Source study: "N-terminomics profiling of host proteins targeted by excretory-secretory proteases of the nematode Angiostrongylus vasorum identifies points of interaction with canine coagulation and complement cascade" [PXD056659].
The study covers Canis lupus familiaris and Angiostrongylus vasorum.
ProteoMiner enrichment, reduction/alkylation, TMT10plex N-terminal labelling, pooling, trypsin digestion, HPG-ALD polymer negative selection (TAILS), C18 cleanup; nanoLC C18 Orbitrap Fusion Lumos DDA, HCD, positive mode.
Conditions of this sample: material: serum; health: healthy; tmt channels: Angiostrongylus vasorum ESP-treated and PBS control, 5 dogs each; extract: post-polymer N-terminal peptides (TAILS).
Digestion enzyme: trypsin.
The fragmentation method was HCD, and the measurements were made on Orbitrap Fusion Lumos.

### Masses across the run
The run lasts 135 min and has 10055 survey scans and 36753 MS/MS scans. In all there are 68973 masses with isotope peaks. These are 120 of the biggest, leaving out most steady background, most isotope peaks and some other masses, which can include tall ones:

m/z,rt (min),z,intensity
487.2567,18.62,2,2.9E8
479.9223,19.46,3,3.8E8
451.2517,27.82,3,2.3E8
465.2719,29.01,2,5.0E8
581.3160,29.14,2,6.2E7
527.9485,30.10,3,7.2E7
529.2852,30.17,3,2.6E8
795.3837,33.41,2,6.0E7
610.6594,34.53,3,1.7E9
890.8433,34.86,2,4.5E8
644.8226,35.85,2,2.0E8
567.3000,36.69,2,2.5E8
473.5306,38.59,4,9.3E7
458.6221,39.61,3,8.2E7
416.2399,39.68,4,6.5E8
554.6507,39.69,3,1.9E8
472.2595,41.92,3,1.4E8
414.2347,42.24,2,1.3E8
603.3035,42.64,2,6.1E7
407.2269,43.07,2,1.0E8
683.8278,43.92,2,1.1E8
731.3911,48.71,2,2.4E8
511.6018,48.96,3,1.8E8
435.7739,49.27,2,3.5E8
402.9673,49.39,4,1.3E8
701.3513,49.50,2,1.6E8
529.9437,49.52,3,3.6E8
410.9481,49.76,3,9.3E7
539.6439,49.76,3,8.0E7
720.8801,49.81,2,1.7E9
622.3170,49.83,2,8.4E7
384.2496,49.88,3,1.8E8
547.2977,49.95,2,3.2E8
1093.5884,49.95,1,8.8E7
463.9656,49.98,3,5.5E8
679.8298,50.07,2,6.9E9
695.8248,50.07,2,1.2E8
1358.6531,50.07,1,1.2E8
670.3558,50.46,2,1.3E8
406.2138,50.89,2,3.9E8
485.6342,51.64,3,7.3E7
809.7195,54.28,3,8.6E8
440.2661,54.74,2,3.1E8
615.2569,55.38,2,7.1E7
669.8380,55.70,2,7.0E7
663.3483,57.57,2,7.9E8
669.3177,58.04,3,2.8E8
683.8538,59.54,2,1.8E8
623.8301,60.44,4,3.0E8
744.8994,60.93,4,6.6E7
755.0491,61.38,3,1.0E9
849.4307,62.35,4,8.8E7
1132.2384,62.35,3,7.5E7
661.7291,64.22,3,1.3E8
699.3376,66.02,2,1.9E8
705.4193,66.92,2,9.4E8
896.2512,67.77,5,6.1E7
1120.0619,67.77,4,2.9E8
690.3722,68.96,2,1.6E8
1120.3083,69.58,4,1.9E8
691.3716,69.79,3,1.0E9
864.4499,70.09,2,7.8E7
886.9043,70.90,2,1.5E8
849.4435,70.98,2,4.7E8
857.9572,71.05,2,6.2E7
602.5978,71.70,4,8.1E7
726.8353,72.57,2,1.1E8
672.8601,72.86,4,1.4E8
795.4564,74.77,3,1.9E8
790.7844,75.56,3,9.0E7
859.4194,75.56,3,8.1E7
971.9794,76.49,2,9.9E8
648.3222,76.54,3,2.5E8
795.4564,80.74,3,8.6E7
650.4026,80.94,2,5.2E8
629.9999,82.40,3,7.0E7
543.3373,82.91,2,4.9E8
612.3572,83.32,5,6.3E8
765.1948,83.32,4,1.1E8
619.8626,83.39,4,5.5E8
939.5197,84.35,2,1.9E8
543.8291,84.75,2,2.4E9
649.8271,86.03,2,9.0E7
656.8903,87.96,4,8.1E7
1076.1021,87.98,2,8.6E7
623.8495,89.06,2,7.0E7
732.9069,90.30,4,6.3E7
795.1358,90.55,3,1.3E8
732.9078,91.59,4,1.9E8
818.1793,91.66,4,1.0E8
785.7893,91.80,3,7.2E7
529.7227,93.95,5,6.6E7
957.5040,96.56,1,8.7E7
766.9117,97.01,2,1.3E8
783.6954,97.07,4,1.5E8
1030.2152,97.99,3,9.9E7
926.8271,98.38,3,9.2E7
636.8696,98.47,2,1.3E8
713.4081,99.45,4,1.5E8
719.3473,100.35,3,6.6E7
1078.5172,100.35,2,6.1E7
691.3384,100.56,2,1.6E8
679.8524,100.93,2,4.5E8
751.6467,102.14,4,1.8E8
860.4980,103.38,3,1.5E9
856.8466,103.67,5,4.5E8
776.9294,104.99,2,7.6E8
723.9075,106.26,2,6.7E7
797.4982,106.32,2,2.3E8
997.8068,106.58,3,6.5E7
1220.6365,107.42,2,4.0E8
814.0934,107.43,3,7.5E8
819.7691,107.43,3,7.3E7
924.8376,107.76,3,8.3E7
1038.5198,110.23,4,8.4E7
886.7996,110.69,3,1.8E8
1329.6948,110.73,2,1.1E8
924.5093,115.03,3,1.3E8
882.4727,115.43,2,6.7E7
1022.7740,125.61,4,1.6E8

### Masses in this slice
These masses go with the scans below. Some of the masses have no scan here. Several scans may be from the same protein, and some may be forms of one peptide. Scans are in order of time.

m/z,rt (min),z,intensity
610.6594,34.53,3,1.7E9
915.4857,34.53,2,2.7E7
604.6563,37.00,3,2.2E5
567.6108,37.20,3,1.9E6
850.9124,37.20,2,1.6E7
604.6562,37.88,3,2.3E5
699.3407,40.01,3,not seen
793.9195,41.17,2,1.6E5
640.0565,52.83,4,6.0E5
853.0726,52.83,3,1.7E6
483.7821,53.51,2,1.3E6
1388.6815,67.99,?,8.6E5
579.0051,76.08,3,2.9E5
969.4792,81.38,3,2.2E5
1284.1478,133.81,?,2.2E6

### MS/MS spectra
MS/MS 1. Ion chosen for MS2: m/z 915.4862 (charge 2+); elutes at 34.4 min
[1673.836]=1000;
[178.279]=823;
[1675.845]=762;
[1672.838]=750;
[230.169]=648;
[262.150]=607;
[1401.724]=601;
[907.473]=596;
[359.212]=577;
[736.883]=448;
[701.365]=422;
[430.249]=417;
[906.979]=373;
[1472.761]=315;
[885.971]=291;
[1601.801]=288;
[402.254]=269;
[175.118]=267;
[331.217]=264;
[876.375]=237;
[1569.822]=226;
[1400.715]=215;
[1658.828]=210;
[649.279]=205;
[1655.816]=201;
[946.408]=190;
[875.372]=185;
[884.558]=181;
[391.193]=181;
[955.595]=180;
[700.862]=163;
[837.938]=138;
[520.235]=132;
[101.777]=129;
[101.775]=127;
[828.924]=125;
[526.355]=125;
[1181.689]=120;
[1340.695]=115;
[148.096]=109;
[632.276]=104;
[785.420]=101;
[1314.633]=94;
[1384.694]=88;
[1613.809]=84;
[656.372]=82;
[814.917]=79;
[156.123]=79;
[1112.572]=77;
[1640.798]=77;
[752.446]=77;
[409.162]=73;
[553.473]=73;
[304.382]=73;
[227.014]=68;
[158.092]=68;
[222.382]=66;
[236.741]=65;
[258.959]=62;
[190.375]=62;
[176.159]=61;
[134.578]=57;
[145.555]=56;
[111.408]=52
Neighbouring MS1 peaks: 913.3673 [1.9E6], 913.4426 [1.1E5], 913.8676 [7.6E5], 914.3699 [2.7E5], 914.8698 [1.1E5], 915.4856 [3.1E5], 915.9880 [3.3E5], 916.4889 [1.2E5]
Best match: [+229.1629]-EAPK[+229.1629]APEEEESR
Probability correct: 99%
Lower-ranked matches: none in contention
Source protein: C4a anaphylatoxin (LOC481722, A0A8P0PB17, Canis lupus)
Annotated peaks: {"y(1)": 175.118, "y(2)": 262.150, "y(3)": 391.193, "y(4)": 520.235, "y(5)": 649.279, "y(7)": 875.372, "y(8)": 946.408, "y(10)": 1400.715, "y(10)^2": 700.862, "b(1)": 359.212, "b(2)": 430.249, "b(4)": 884.558, "b(5)": 955.595, "b(7)": 1181.689, "y(1)-NH3": 158.092, "a(1)": 331.217, "a(2)": 402.254, "internal APK[+229.1629]": 526.355, "internal PK[+229.1629]APE": 752.446, "tag ion": 230.169}

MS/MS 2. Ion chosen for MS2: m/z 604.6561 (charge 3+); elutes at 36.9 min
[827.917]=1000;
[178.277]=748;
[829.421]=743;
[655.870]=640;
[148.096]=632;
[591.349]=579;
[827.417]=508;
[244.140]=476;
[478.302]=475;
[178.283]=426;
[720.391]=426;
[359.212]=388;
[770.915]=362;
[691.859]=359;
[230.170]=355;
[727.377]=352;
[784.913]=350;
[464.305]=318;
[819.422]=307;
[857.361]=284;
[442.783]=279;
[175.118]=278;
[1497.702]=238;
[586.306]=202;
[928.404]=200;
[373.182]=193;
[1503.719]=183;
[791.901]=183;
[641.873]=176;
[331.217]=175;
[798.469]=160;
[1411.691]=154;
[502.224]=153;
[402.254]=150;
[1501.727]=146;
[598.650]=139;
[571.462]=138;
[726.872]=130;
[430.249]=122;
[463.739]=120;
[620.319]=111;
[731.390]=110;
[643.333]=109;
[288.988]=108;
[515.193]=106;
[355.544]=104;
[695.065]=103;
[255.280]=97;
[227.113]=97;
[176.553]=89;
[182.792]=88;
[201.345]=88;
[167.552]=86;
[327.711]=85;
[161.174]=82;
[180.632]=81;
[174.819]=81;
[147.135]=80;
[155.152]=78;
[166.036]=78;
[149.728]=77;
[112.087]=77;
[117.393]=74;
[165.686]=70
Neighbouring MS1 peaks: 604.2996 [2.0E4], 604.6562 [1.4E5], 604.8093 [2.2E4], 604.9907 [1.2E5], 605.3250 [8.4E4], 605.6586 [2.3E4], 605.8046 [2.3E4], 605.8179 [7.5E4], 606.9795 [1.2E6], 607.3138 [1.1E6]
Against scan 1, the neutral mass is about 18.01 Da lighter. Recurring here: scan 1's b(1), b(2) and y(1). Moved by the same mass: scan 1's y(2) to 244.140, y(3) to 373.182, y(4) to 502.224, y(7) to 857.361, y(8) to 928.404.
Best match: [+229.1629]-EAPK[+229.1629]APEEEES[-18.0106]R
Probability correct: 90%
Lower-ranked matches: none in contention
Source protein: C4a anaphylatoxin (LOC481722, A0A8P0PB17, Canis lupus)
Annotated peaks: {"y(1)": 175.118, "y(2)": 244.140, "y(3)": 373.182, "y(4)": 502.224, "y(7)": 857.361, "y(8)": 928.404, "y(9)^2": 643.333, "y(10)^2": 691.859, "y(11)^2": 727.377, "b(1)": 359.212, "b(2)": 430.249, "b(4)^2": 442.783, "b(5)^2": 478.302, "b(7)^2": 591.349, "b(8)^2": 655.870, "b(9)^2": 720.391, "b(10)^2": 784.913, "b(11)^2": 819.422, "y(2)-NH3": 227.113, "a(1)": 331.217, "a(2)": 402.254, "prec-H2O^3": 598.650, "Imm-R-NH3": 112.087, "tag ion": 230.170}

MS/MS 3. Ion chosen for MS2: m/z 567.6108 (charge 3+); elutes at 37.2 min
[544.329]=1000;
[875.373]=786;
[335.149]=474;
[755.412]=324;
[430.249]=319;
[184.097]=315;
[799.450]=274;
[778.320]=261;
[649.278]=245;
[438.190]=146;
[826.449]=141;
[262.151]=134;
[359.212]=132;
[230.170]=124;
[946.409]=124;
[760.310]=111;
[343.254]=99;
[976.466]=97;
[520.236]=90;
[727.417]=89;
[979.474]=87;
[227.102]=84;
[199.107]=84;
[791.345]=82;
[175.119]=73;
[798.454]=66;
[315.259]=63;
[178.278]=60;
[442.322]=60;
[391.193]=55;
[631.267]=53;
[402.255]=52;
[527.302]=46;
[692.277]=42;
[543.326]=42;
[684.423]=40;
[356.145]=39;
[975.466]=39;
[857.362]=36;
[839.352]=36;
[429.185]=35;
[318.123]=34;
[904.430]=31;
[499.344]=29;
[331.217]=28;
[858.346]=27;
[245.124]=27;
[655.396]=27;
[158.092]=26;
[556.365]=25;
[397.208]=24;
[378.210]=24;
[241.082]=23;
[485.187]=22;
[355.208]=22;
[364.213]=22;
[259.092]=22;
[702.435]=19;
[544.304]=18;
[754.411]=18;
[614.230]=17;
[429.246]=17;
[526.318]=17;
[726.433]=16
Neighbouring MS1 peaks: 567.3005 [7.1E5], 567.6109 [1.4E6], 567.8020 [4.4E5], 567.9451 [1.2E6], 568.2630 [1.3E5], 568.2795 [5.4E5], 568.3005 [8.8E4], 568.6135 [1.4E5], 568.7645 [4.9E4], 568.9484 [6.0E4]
Relative to scan 1, this peptide measures about 129.15 Da lighter. The peaks in common include that scan's b(2), y(1), y(2), y(3), y(4), y(5), y(7) and y(8). Moved by the same mass: scan 1's b(4) to 755.412, b(5) to 826.449.
Best match: [+229.1629]-EAPK[+100.0160]APEEEESR
Probability correct: 90%
Lower-ranked matches: none in contention
Source protein: C4a anaphylatoxin (LOC481722, A0A8P0PB17, Canis lupus)
Annotated peaks: {"y(1)": 175.119, "y(2)": 262.151, "y(3)": 391.193, "y(4)": 520.236, "y(5)": 649.278, "y(6)": 778.320, "y(7)": 875.373, "y(7)^2": 438.190, "y(8)": 946.409, "b(1)": 359.212, "b(2)": 430.249, "b(3)": 527.302, "b(4)": 755.412, "b(4)^2": 378.210, "b(5)": 826.449, "y(1)-NH3": 158.092, "y(2)-NH3": 245.124, "y(5)-H2O": 631.267, "y(6)-H2O": 760.310, "y(7)-H2O": 857.362, "y(7)-NH3": 858.346, "y(7)-H2O^2": 429.185, "a(1)": 331.217, "a(2)": 402.255, "a(4)": 727.417, "a(5)": 798.454, "internal PE-CO": 199.107, "internal PE": 227.102, "internal EE-H2O": 241.082, "internal EE": 259.092, "internal PEE": 356.145, "internal APK[+100.0160]": 397.208, "internal PEEE": 485.187, "internal PEEEE": 614.230, "tag ion": 230.170}

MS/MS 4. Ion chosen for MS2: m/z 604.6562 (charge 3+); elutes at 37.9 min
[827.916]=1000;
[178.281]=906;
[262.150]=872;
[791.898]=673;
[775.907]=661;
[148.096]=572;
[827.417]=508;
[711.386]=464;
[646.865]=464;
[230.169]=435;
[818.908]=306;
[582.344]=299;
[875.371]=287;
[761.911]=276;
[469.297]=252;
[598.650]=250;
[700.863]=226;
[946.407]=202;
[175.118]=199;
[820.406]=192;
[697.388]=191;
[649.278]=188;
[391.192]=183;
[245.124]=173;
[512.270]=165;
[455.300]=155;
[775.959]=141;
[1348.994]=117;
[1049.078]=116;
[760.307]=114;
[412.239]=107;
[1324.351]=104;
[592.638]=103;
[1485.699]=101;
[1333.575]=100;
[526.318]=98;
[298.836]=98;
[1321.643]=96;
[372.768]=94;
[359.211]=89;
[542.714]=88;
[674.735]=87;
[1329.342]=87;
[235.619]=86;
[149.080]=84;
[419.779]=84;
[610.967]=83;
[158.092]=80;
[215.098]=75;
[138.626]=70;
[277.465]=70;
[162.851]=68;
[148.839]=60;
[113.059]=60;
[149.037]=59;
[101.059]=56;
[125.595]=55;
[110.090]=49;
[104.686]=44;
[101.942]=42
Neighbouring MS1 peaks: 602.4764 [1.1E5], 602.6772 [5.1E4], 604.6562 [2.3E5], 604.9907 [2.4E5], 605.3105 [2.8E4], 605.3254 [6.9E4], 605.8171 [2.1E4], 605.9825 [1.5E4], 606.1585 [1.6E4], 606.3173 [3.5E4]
Compared with scan 1, this peptide measures about 18.01 Da lighter. Shared peaks include scan 1's y(1), y(2), y(3), y(5), y(7), y(8) and y(10)^2. Shifted by that mass: scan 1's b(2) to 412.239.
Best match: [+229.1629]-E[-18.0106]APK[+229.1629]APEEEESR
Probability correct: 60%
Lower-ranked matches: none in contention
Source protein: C4a anaphylatoxin (LOC481722, A0A8P0PB17, Canis lupus), if the peptide is right
Annotated peaks: {"y(1)": 175.118, "y(2)": 262.150, "y(3)": 391.192, "y(5)": 649.278, "y(7)": 875.371, "y(8)": 946.407, "y(10)^2": 700.863, "b(2)": 412.239, "b(5)^2": 469.297, "b(7)^2": 582.344, "b(8)^2": 646.865, "b(9)^2": 711.386, "b(10)^2": 775.907, "y(1)-NH3": 158.092, "y(2)-NH3": 245.124, "y(6)-H2O": 760.307, "prec-H2O^3": 598.650, "tag ion": 230.169}

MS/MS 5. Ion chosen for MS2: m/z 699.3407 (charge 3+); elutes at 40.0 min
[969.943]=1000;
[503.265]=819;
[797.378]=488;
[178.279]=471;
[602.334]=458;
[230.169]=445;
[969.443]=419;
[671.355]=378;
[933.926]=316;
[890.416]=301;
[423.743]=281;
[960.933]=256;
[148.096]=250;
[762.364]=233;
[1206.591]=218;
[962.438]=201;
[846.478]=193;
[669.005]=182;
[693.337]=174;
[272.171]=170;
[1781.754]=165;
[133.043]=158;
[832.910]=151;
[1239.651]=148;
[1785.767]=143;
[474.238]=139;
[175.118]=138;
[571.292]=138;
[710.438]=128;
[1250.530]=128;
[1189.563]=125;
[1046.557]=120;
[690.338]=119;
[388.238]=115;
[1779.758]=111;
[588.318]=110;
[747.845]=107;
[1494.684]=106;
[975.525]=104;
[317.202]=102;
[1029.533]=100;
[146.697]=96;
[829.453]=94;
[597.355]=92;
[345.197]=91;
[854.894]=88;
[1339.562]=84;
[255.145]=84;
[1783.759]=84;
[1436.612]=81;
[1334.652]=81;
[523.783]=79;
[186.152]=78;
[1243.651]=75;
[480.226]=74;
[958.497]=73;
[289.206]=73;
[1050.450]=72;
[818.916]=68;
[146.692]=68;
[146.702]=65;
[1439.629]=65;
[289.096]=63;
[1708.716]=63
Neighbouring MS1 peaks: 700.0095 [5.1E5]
Best match: [+229.1629]-SADVC[+57.0215]QC[+57.0215]AEGK[+229.1629]C[+57.0215]PR
Probability correct: 99%
Lower-ranked matches: none in contention
Source protein: C4a anaphylatoxin (LOC481722, A0A8P0PB17, Canis lupus)
Annotated peaks: {"y(1)": 175.118, "y(2)": 272.171, "y(5)": 846.478, "y(5)^2": 423.743, "y(6)": 975.525, "y(7)": 1046.557, "y(7)^2": 523.783, "y(8)": 1206.591, "y(9)": 1334.652, "y(10)": 1494.684, "y(10)^2": 747.845, "y(11)^2": 797.378, "y(12)^2": 854.894, "b(1)": 317.202, "b(2)": 388.238, "b(3)": 503.265, "b(4)": 602.334, "b(5)": 762.364, "b(6)": 890.416, "b(7)": 1050.450, "b(9)": 1250.530, "b(11)^2": 832.910, "y(2)-NH3": 255.145, "y(5)-NH3": 829.453, "y(6)-NH3": 958.497, "y(7)-NH3": 1029.533, "y(8)-NH3": 1189.563, "a(1)": 289.206, "prec-H2O^3": 693.337, "internal C[+57.0215]Q": 289.096, "Imm-C(cam)": 133.043, "tag ion": 230.169}

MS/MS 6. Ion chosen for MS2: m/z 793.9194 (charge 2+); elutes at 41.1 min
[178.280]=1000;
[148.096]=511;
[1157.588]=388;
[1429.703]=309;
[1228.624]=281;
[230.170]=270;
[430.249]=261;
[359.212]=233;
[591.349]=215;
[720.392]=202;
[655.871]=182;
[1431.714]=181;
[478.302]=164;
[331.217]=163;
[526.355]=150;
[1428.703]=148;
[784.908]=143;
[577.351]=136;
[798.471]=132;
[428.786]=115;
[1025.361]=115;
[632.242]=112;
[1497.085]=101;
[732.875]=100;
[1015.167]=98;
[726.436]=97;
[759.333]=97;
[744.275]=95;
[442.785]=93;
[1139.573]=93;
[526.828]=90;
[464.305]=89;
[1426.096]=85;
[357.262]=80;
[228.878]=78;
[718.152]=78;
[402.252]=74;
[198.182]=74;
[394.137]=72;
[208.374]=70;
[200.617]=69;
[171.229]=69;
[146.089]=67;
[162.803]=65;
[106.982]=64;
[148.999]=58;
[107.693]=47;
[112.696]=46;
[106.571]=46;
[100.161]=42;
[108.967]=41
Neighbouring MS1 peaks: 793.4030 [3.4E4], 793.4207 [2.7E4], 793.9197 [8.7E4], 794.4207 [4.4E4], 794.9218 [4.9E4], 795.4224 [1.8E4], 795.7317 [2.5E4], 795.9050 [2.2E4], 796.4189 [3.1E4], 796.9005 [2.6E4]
Compared with scan 1, the neutral mass is about 243.13 Da lighter. Shared peaks include scan 1's b(1) and b(2). Moved by the same mass: scan 1's y(7) to 632.242 (y(5) here), y(10) to 1157.588 (y(8) here).
Best match: [+229.1629]-EAPK[+229.1629]APEEEE
Probability correct: 99%
Lower-ranked matches: none in contention
Source protein: C4a anaphylatoxin (LOC481722, A0A8P0PB17, Canis lupus)
Annotated peaks: {"y(5)": 632.242, "y(8)": 1157.588, "y(9)": 1228.624, "b(1)": 359.212, "b(2)": 430.249, "b(5)^2": 478.302, "b(6)^2": 526.828, "b(7)^2": 591.349, "b(8)^2": 655.871, "b(9)^2": 720.392, "y(8)-H2O": 1139.573, "a(1)": 331.217, "a(2)": 402.252, "prec-H2O^2": 784.908, "internal APK[+229.1629]": 526.355, "tag ion": 230.170}

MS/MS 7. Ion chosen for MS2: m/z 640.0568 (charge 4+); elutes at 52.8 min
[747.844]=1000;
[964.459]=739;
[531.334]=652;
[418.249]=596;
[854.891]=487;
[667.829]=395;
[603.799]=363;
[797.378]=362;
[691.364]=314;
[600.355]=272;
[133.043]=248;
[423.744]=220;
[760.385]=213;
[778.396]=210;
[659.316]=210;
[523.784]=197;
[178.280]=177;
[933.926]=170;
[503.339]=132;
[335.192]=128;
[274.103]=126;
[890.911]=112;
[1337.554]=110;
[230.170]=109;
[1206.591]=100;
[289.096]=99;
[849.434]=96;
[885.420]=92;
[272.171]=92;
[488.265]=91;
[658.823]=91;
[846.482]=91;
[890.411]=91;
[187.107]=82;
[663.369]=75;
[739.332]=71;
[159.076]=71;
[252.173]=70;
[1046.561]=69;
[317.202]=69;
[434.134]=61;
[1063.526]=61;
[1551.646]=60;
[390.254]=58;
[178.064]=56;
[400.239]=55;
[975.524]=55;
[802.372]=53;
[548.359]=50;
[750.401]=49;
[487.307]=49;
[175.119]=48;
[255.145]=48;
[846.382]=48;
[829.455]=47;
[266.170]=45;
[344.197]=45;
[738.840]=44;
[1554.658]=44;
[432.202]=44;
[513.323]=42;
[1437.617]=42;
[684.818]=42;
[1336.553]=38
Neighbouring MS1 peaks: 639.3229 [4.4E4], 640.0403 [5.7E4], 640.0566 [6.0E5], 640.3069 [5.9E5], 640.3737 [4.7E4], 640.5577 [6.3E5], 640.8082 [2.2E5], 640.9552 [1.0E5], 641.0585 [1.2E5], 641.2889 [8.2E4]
Relative to scan 5, the neutral mass is about 461.20 Da heavier. The peaks in common include scan 5's y(5)^2, y(6), y(7), y(7)^2, y(8), y(10)^2, y(11)^2 and y(12)^2. Shifted by that mass: scan 5's b(2) to 849.434 (b(6) here), b(3) to 964.459 (b(7) here), b(4) to 1063.526 (b(8) here).
Best match: [+229.1629]-STLC[+57.0215]SADVC[+57.0215]QC[+57.0215]AEGK[+229.1629]C[+57.0215]PR
Probability correct: 99%
Lower-ranked matches: none in contention
Source protein: C4a anaphylatoxin (LOC481722, A0A8P0PB17, Canis lupus)
Annotated peaks: {"y(1)": 175.119, "y(2)": 272.171, "y(3)": 432.202, "y(5)": 846.482, "y(5)^2": 423.744, "y(6)": 975.524, "y(6)^2": 488.265, "y(7)": 1046.561, "y(7)^2": 523.784, "y(8)": 1206.591, "y(8)^2": 603.799, "y(9)^2": 667.829, "y(10)^2": 747.844, "y(11)^2": 797.378, "y(12)^2": 854.891, "y(13)^2": 890.411, "y(14)^2": 933.926, "b(1)": 317.202, "b(2)": 418.249, "b(3)": 531.334, "b(4)": 691.364, "b(5)": 778.396, "b(6)": 849.434, "b(7)": 964.459, "b(8)": 1063.526, "y(2)-NH3": 255.145, "y(5)-NH3": 829.455, "y(9)-H2O^2": 658.823, "y(9)-NH3^2": 659.316, "y(10)-H2O^2": 738.840, "y(10)-NH3^2": 739.332, "y(12)-NH3^2": 846.382, "b(2)-H2O": 400.239, "b(3)-H2O": 513.323, "b(5)-H2O": 760.385, "a(2)": 390.254, "a(3)": 503.339, "a(4)": 663.369, "a(5)": 750.401, "internal SA": 159.076, "internal SAD": 274.103, "internal C[+57.0215]Q": 289.096, "internal C[+57.0215]SAD": 434.134, "Imm-C(cam)": 133.043, "tag ion": 230.170, "y(13)^2+i": 890.911}

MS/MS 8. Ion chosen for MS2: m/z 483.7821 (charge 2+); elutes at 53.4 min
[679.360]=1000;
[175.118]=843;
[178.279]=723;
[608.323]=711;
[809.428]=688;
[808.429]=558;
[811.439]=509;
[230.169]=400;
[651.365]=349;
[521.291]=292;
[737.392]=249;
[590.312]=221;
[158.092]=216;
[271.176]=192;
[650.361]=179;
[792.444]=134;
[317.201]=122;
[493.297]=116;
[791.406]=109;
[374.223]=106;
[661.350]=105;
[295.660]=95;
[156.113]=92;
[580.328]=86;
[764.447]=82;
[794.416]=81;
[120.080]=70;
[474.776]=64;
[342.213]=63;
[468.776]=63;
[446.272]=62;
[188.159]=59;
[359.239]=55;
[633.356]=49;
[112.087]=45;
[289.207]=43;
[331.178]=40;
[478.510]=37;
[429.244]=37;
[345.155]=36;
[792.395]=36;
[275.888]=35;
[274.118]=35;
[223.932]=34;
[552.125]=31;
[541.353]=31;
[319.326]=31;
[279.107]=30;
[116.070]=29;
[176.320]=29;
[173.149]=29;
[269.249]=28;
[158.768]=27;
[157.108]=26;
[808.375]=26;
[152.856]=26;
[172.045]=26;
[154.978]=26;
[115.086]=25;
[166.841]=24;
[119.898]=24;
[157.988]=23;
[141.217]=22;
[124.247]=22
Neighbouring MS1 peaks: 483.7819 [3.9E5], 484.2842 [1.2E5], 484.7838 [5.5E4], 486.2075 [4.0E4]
Best match: [+229.1629]-SGFSALR
Probability correct: 99%
Lower-ranked matches: none in contention
Source protein: C4a anaphylatoxin (LOC481722, A0A8P0PB17, Canis lupus)
Annotated peaks: {"y(1)": 175.118, "y(3)": 359.239, "y(4)": 446.272, "y(6)": 650.361, "b(1)": 317.201, "b(2)": 374.223, "b(3)": 521.291, "b(4)": 608.323, "b(5)": 679.360, "b(6)": 792.444, "y(1)-H2O": 157.108, "y(1)-NH3": 158.092, "y(2)-NH3": 271.176, "y(3)-NH3": 342.213, "y(4)-NH3": 429.244, "b(4)-H2O": 590.312, "b(5)-H2O": 661.350, "a(1)": 289.207, "a(3)": 493.297, "a(4)": 580.328, "a(5)": 651.365, "a(6)": 764.447, "prec-H2O^2": 474.776, "Imm-R-NH3": 112.087, "Imm-F": 120.080, "tag ion": 230.169}

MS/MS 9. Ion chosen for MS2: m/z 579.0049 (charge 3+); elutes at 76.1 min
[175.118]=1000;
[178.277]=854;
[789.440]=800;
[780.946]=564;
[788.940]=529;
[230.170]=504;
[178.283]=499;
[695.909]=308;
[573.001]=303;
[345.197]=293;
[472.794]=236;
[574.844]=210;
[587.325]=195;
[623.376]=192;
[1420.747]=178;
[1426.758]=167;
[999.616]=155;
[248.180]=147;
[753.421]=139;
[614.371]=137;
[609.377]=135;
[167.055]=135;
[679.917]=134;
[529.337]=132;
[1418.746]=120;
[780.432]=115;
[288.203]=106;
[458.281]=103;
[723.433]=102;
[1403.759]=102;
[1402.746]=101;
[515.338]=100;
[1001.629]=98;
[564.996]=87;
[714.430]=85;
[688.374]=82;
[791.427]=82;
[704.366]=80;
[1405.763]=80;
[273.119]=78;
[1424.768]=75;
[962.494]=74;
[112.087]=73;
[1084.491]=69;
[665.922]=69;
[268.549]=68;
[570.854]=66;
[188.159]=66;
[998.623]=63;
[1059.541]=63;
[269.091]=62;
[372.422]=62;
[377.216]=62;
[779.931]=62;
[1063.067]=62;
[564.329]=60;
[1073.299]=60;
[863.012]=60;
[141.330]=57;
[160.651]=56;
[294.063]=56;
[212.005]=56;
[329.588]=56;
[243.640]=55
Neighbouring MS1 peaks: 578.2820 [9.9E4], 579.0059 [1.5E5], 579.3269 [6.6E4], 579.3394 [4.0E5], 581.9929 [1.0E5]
Best match: [+229.1629]-DLEK[+229.1629]LTSLSDR
Probability correct: 99%
Lower-ranked matches: none in contention
Source protein: C4a anaphylatoxin (LOC481722, A0A8P0PB17, Canis lupus)
Annotated peaks: {"y(1)": 175.118, "y(7)": 791.427, "y(8)^2": 574.844, "y(10)^2": 695.909, "b(1)": 345.197, "b(2)": 458.281, "b(3)": 587.325, "b(4)^2": 472.794, "b(5)^2": 529.337, "b(7)^2": 623.376, "b(8)^2": 679.917, "b(9)^2": 723.433, "b(10)^2": 780.946, "y(2)-NH3": 273.119, "b(6)-H2O^2": 570.854, "b(7)-H2O^2": 614.371, "b(9)-H2O^2": 714.430, "prec-H2O^3": 573.001, "Imm-R-NH3": 112.087, "tag ion": 230.170}

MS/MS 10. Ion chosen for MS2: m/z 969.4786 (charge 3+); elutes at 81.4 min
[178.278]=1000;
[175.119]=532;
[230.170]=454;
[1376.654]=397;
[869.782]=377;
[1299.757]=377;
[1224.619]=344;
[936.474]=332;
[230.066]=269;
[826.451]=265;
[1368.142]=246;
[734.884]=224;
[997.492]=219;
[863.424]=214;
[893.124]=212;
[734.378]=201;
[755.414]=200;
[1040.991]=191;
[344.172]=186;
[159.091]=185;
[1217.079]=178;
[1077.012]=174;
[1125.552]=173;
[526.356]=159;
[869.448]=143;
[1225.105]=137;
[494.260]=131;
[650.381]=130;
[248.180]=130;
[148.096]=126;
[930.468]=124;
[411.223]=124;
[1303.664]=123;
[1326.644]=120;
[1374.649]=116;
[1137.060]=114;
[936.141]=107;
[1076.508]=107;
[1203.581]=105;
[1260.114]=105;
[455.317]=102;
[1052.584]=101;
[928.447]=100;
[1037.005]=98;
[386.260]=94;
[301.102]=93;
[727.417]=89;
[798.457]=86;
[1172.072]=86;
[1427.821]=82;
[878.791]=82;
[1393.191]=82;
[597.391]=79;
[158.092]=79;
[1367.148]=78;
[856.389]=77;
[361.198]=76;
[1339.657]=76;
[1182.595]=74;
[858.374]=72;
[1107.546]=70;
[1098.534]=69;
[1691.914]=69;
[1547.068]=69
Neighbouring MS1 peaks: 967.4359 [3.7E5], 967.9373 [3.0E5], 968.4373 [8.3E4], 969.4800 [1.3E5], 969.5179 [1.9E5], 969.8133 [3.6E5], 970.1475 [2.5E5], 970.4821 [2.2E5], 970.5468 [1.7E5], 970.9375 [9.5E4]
Compared with scan 3, the neutral mass is about 1205.60 Da heavier. The peaks in common include that scan's b(4), b(5) and y(1). Shifted by that mass, divided by the ion's charge: that scan's y(7)^2 to 1040.991 (y(16)^2 here).
Best match: [+229.1629]-EAPK[+100.0160]APEEEESRVQYTVC[+57.0215]IWR
Probability correct: 90%
Lower-ranked matches: none in contention
Source protein: C4a anaphylatoxin (LOC481722, A0A8P0PB17, Canis lupus)
Annotated peaks: {"y(1)": 175.119, "y(2)": 361.198, "y(7)": 997.492, "y(8)": 1125.552, "y(9)": 1224.619, "y(11)^2": 734.378, "y(13)^2": 863.424, "y(16)^2": 1040.991, "y(17)^2": 1076.508, "b(4)": 755.414, "b(5)": 826.451, "b(15)^2": 1037.005, "b(17)^2": 1137.060, "b(18)^2": 1217.079, "y(1)-NH3": 158.092, "y(2)-NH3": 344.172, "y(8)-H2O": 1107.546, "a(4)": 727.417, "a(5)": 798.457, "internal PK[+100.0160]AP": 494.260, "Imm-W": 159.091, "tag ion": 230.170, "y(11)^2+i": 734.884, "y(17)^2+i": 1077.012}

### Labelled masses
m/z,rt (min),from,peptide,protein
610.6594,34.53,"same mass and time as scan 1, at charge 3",[+229.1629]-EAPK[+229.1629]APEEEESR,C4a anaphylatoxin (A0A8P0PB17)
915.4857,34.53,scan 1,[+229.1629]-EAPK[+229.1629]APEEEESR,C4a anaphylatoxin (A0A8P0PB17)
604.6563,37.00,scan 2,[+229.1629]-EAPK[+229.1629]APEEEES[-18.0106]R,C4a anaphylatoxin (A0A8P0PB17)
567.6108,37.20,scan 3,[+229.1629]-EAPK[+100.0160]APEEEESR,C4a anaphylatoxin (A0A8P0PB17)
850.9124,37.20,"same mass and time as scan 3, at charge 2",[+229.1629]-EAPK[+100.0160]APEEEESR,C4a anaphylatoxin (A0A8P0PB17)
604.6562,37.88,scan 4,[+229.1629]-E[-18.0106]APK[+229.1629]APEEEESR (uncertain),"C4a anaphylatoxin (A0A8P0PB17), if the peptide is right"
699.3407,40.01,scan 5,[+229.1629]-SADVC[+57.0215]QC[+57.0215]AEGK[+229.1629]C[+57.0215]PR,C4a anaphylatoxin (A0A8P0PB17)
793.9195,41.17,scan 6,[+229.1629]-EAPK[+229.1629]APEEEE,C4a anaphylatoxin (A0A8P0PB17)
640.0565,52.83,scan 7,[+229.1629]-STLC[+57.0215]SADVC[+57.0215]QC[+57.0215]AEGK[+229.1629]C[+57.0215]PR,C4a anaphylatoxin (A0A8P0PB17)
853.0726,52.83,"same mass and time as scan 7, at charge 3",[+229.1629]-STLC[+57.0215]SADVC[+57.0215]QC[+57.0215]AEGK[+229.1629]C[+57.0215]PR,C4a anaphylatoxin (A0A8P0PB17)
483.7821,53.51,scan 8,[+229.1629]-SGFSALR,C4a anaphylatoxin (A0A8P0PB17)
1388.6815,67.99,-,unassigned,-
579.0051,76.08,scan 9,[+229.1629]-DLEK[+229.1629]LTSLSDR,C4a anaphylatoxin (A0A8P0PB17)
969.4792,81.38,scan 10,[+229.1629]-EAPK[+100.0160]APEEEESRVQYTVC[+57.0215]IWR,C4a anaphylatoxin (A0A8P0PB17)
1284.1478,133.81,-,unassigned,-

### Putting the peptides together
- Scans 1, 2, 3, 5, 6, 7, 8, 9 and 10: 7 peptides of C4a anaphylatoxin (LOC481722, A0A8P0PB17, Canis lupus). These scans cover residues 1608-1628, 1646-1652, 1654-1664 and 1734-1751 of its 1898 residues. Scan 4 may belong here too.